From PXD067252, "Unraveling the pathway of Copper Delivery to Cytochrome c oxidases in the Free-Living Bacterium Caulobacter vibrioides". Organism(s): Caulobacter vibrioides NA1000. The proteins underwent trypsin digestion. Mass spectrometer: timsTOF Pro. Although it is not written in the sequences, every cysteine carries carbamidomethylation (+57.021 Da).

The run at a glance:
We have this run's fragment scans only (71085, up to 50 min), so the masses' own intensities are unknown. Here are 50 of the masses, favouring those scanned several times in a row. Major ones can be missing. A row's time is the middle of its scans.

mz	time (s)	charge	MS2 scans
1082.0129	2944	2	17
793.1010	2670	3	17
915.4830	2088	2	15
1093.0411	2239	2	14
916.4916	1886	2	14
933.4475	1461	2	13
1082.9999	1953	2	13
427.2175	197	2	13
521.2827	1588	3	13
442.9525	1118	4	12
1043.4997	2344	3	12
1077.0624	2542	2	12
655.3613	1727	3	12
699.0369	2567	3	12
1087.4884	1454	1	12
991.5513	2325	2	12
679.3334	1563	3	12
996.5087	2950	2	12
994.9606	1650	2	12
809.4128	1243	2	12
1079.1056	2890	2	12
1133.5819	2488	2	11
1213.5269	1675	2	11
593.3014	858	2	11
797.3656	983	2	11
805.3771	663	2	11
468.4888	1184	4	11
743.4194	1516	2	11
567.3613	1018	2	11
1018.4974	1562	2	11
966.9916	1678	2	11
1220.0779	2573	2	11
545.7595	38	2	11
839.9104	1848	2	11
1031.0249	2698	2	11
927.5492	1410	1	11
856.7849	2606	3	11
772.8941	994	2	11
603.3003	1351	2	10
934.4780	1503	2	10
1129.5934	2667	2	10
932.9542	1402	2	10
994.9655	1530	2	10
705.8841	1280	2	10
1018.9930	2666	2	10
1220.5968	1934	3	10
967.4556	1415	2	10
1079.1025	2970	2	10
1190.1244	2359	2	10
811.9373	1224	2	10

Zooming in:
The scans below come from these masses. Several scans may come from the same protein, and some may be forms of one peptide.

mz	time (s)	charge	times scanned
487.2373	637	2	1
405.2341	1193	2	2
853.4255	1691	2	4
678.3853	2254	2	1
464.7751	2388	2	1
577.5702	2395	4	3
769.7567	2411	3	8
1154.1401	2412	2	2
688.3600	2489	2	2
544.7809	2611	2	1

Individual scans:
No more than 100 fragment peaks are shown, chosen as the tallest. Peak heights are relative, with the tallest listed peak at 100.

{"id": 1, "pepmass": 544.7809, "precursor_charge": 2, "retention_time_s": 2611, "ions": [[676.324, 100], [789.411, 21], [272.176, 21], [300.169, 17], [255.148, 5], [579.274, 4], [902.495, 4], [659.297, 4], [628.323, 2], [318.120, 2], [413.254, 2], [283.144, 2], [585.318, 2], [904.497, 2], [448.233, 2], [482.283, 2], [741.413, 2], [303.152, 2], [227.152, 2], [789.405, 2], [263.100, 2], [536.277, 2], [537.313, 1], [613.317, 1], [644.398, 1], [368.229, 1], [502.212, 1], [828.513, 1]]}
Call: unknown
A peptide near this m/z would explain some peaks: WLIPMICR (2+, m/z 544.79): b2 300.169, b3 413.254, y3 448.233, y4 579.274, y5 676.324, y6 789.411, y7 902.495

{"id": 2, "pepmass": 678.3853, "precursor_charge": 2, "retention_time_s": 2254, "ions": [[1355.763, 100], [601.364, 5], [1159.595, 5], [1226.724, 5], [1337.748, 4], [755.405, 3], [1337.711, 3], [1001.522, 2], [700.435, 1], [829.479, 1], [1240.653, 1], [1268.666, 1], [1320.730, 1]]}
Call: ERAALVDALLER, 0.60
Protein: Acetylornithine aminotransferase 1 (argD1, Q9AAL3), if the peptide is right
Assigned peaks:
601.364: y5
755.405: b7
1226.724: y11
1355.763: p

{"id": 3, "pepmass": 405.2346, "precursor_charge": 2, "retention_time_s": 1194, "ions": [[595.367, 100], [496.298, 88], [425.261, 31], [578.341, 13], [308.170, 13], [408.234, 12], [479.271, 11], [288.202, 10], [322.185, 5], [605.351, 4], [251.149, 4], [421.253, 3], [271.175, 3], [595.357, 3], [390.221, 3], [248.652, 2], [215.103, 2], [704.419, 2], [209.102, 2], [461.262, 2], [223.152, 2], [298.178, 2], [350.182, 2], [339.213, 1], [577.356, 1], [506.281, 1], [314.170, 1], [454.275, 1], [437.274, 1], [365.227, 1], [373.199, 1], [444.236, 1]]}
Call: DVVAHLR, 0.99
Protein: Acetylornithine aminotransferase 1 (argD1, Q9AAL3)
Assigned peaks:
209.102: AH internal
215.103: b2
223.152: HL-CO internal
248.652: y4^2
251.149: HL internal
271.175: y2-NH3
288.202: y2
308.170: VAH internal
314.170: b3
322.185: AHL internal
408.234: y3-NH3
421.253: VAHL internal
425.261: y3
479.271: y4-NH3
496.298: y4
578.341: y5-NH3
595.367: y5

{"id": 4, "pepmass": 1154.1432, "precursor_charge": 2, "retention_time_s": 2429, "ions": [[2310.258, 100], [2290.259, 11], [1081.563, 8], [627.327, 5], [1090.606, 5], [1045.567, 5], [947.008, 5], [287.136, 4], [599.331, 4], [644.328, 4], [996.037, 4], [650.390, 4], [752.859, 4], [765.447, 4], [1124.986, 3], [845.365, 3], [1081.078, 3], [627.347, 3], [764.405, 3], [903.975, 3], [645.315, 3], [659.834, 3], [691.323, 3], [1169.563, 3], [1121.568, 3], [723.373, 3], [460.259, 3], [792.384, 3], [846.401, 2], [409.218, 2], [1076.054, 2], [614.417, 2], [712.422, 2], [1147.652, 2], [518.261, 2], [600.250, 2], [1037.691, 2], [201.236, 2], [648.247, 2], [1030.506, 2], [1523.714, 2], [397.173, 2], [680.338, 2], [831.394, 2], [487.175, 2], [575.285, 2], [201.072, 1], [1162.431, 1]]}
Call: TGHLFAHELYGVRPDIIAVAK, 0.90
Protein: Acetylornithine aminotransferase 1 (argD1, Q9AAL3)
Assigned peaks:
409.218: b4
599.331: a6
614.417: y6
627.327: b6
712.422: y7-NH3
903.975: b16^2
996.037: b18^2
1045.567: b19^2
1081.078: b20^2
1169.563: b10

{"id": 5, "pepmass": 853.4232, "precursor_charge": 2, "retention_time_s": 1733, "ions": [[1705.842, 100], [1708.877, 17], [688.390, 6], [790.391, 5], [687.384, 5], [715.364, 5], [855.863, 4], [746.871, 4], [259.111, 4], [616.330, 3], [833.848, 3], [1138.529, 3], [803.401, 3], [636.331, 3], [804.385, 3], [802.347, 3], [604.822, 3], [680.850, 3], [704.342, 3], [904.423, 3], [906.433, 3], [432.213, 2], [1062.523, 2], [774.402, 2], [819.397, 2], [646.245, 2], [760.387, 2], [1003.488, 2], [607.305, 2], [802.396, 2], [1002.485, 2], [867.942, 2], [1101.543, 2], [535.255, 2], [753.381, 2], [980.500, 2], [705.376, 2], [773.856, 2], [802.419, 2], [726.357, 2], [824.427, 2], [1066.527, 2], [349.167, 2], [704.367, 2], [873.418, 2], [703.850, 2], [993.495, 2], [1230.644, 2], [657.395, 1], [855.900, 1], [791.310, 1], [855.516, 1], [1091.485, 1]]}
Call: FEAEKVEADAALGEAR, 0.90
Protein: Chromosome partition protein Smc (smc, B8GZ28)
Assigned peaks:
259.111: b2-H2O
432.213: y4
616.330: y6
687.384: y7
704.367: b6
715.364: y14^2
802.396: y8
904.423: b8
1002.485: y10
1003.488: y10 13C
1101.543: y11

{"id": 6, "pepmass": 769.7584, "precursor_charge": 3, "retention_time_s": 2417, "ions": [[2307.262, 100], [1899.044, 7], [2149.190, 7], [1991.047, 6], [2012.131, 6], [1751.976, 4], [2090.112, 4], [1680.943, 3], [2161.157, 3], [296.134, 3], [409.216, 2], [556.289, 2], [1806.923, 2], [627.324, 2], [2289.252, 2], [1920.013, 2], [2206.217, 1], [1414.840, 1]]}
Call: TGHLFAHELYGVRPDIIAVAK, 0.99
Protein: Acetylornithine aminotransferase 1 (argD1, Q9AAL3)
Assigned peaks:
296.134: b3
409.216: b4
556.289: b5
627.324: b6
1414.840: y13
1680.943: y15
1751.976: y16
1806.923: b16
1899.044: y17
1920.013: b17
1991.047: b18
2012.131: y18
2090.112: b19
2149.190: y19
2161.157: b20
2206.217: y20
2307.262: p

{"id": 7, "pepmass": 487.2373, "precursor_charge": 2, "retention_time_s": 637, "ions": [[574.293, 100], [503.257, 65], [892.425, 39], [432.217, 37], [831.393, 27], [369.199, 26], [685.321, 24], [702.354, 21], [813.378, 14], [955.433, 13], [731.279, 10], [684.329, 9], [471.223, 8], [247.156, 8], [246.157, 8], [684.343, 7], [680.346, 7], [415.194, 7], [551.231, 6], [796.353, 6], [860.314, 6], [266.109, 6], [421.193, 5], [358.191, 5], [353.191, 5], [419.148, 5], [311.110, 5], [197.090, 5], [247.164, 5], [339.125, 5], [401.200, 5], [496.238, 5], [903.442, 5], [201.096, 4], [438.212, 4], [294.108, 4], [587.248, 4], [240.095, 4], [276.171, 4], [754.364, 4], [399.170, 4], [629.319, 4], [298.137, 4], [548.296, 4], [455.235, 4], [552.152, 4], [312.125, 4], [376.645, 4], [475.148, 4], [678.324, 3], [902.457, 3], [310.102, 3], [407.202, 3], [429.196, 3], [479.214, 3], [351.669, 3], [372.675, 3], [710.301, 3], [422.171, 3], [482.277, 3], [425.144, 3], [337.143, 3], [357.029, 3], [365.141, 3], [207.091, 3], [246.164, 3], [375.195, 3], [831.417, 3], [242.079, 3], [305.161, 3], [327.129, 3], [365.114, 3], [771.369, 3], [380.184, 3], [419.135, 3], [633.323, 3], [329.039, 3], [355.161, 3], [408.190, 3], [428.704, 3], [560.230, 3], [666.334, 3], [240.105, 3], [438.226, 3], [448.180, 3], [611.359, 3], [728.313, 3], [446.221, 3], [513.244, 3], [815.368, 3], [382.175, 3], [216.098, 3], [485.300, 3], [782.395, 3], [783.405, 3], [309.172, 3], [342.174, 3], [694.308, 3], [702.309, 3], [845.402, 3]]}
Call: AAEQAAGEAR, 0.99
Protein: Chromosome partition protein Smc (smc, B8GZ28)
Assigned peaks:
246.157: y2
375.195: y3
382.175: b4-H2O
407.202: y8-H2O^2
415.194: y4-NH3
432.217: y4
471.223: b5
503.257: y5
574.293: y6
684.343: y7-H2O
685.321: y7-NH3
702.354: y7
710.301: b8-H2O
728.313: b8
813.378: y8-H2O
831.393: y8

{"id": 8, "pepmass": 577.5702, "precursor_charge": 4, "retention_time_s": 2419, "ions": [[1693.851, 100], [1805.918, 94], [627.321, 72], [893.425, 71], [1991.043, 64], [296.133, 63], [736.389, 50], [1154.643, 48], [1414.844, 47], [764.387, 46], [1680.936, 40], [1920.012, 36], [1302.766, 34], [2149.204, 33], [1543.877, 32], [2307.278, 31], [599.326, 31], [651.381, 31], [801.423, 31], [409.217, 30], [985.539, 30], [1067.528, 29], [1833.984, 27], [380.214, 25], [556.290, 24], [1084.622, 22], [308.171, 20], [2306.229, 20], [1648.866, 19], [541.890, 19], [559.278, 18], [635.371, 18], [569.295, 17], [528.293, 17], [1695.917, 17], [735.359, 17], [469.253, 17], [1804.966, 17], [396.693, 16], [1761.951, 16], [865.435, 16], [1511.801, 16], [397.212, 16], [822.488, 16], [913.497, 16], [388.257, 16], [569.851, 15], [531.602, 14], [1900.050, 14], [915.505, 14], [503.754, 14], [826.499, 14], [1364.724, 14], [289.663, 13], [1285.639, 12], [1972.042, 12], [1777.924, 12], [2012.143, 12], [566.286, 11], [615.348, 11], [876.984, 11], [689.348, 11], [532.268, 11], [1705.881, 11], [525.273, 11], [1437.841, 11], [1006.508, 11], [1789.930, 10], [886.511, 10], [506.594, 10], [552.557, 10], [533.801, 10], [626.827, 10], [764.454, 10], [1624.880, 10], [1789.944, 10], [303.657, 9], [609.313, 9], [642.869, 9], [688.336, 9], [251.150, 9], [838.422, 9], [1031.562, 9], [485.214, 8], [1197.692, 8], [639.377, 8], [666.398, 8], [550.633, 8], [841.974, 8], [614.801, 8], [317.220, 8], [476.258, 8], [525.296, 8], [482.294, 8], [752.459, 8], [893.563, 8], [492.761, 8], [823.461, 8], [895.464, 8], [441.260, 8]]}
Same neutral mass as scan 6, at another charge and at about the same time. Recurring here: scan 6's b5, b6, b17, b18, y13, y15, y18 and y19.
Call: TGHLFAHELYGVRPDIIAVAK, 0.99
Protein: Acetylornithine aminotransferase 1 (argD1, Q9AAL3)
Assigned peaks:
251.150: HL internal
296.133: b3
308.171: GHL internal
317.220: y3
388.257: y4
409.217: b4
469.253: HLFA internal
476.258: YGVR internal
485.214: FAHE internal
503.754: b9^2
528.293: a5
556.290: b5
569.851: y11^2
599.326: a6
609.313: b6-H2O
627.321: b6
642.869: y12-NH3^2
651.381: y12^2
736.389: a7
764.387: b7
826.499: y8
838.422: b15-H2O^2
865.435: a8
893.425: b8
895.464: b16-NH3^2
1006.508: b9
1414.844: y13
1543.877: y14
1680.936: y15
1693.851: b15
1789.930: b16-NH3
1920.012: b17
1991.043: b18
2012.143: y18
2149.204: y19

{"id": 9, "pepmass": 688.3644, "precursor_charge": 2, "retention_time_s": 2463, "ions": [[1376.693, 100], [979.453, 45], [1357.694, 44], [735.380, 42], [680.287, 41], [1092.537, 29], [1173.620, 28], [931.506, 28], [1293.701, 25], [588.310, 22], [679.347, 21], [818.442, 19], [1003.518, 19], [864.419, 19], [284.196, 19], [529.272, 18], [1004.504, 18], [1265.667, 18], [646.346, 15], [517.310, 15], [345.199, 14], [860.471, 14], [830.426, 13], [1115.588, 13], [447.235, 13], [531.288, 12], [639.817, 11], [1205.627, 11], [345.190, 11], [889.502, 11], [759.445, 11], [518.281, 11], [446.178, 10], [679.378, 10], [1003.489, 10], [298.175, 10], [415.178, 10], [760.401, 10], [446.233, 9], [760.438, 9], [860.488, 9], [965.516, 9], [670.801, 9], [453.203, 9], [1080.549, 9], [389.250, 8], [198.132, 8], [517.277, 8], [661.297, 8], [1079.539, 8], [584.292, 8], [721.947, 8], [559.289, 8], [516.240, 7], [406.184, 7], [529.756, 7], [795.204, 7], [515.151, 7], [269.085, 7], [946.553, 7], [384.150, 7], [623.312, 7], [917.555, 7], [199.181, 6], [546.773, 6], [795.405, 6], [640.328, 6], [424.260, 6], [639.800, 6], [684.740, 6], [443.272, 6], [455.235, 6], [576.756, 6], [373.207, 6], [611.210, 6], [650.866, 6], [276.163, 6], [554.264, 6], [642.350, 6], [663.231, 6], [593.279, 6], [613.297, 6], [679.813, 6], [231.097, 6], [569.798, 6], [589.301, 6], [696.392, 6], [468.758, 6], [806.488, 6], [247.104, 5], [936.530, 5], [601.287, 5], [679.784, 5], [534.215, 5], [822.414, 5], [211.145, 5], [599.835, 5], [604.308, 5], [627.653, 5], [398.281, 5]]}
Call: VALLDEFAAAEAR, 0.99
Protein: Chromosome partition protein Smc (smc, B8GZ28)
Assigned peaks:
284.196: b3
446.233: y4
517.277: y5
546.773: y10^2
588.310: y6
679.347: p-H2O^2
735.380: y7
864.419: y8
979.453: y9
1092.537: y10
1205.627: y11

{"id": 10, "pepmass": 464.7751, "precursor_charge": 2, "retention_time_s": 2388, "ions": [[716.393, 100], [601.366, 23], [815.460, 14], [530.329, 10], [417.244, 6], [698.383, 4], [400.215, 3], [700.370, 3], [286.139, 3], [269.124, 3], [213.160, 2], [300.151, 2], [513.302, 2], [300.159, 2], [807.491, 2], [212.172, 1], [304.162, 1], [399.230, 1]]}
Call: LVDALLER, 0.99
Protein: Acetylornithine aminotransferase 1 (argD1, Q9AAL3)
Assigned peaks:
213.160: b2
286.139: VDA internal
304.162: y2
400.215: y3-NH3
417.244: y3
513.302: y4-NH3
530.329: y4
601.366: y5
698.383: y6-H2O
716.393: y6
815.460: y7

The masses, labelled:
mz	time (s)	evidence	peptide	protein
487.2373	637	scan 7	AAEQAAGEAR	smc
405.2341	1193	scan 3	DVVAHLR	argD1
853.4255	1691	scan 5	FEAEKVEADAALGEAR	smc
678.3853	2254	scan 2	ERAALVDALLER (uncertain)	argD1, if the peptide is right
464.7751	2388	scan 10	LVDALLER	argD1
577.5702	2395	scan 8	TGHLFAHELYGVRPDIIAVAK	argD1
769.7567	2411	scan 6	TGHLFAHELYGVRPDIIAVAK	argD1
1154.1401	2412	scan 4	TGHLFAHELYGVRPDIIAVAK	argD1
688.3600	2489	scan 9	VALLDEFAAAEAR	smc
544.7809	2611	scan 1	unassigned	-

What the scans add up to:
- Scans 3, 4, 6, 8 and 10: 3 peptides of Acetylornithine aminotransferase 1 (argD1, Q9AAL3). These scans cover residues 222-242, 304-311 and 340-346 of its 392 residues. Scan 2 may belong here too.
- Scans 5, 7 and 9: 3 peptides of Chromosome partition protein Smc (smc, B8GZ28). These scans cover residues 713-728, 829-841 and 865-874 of its 1147 residues.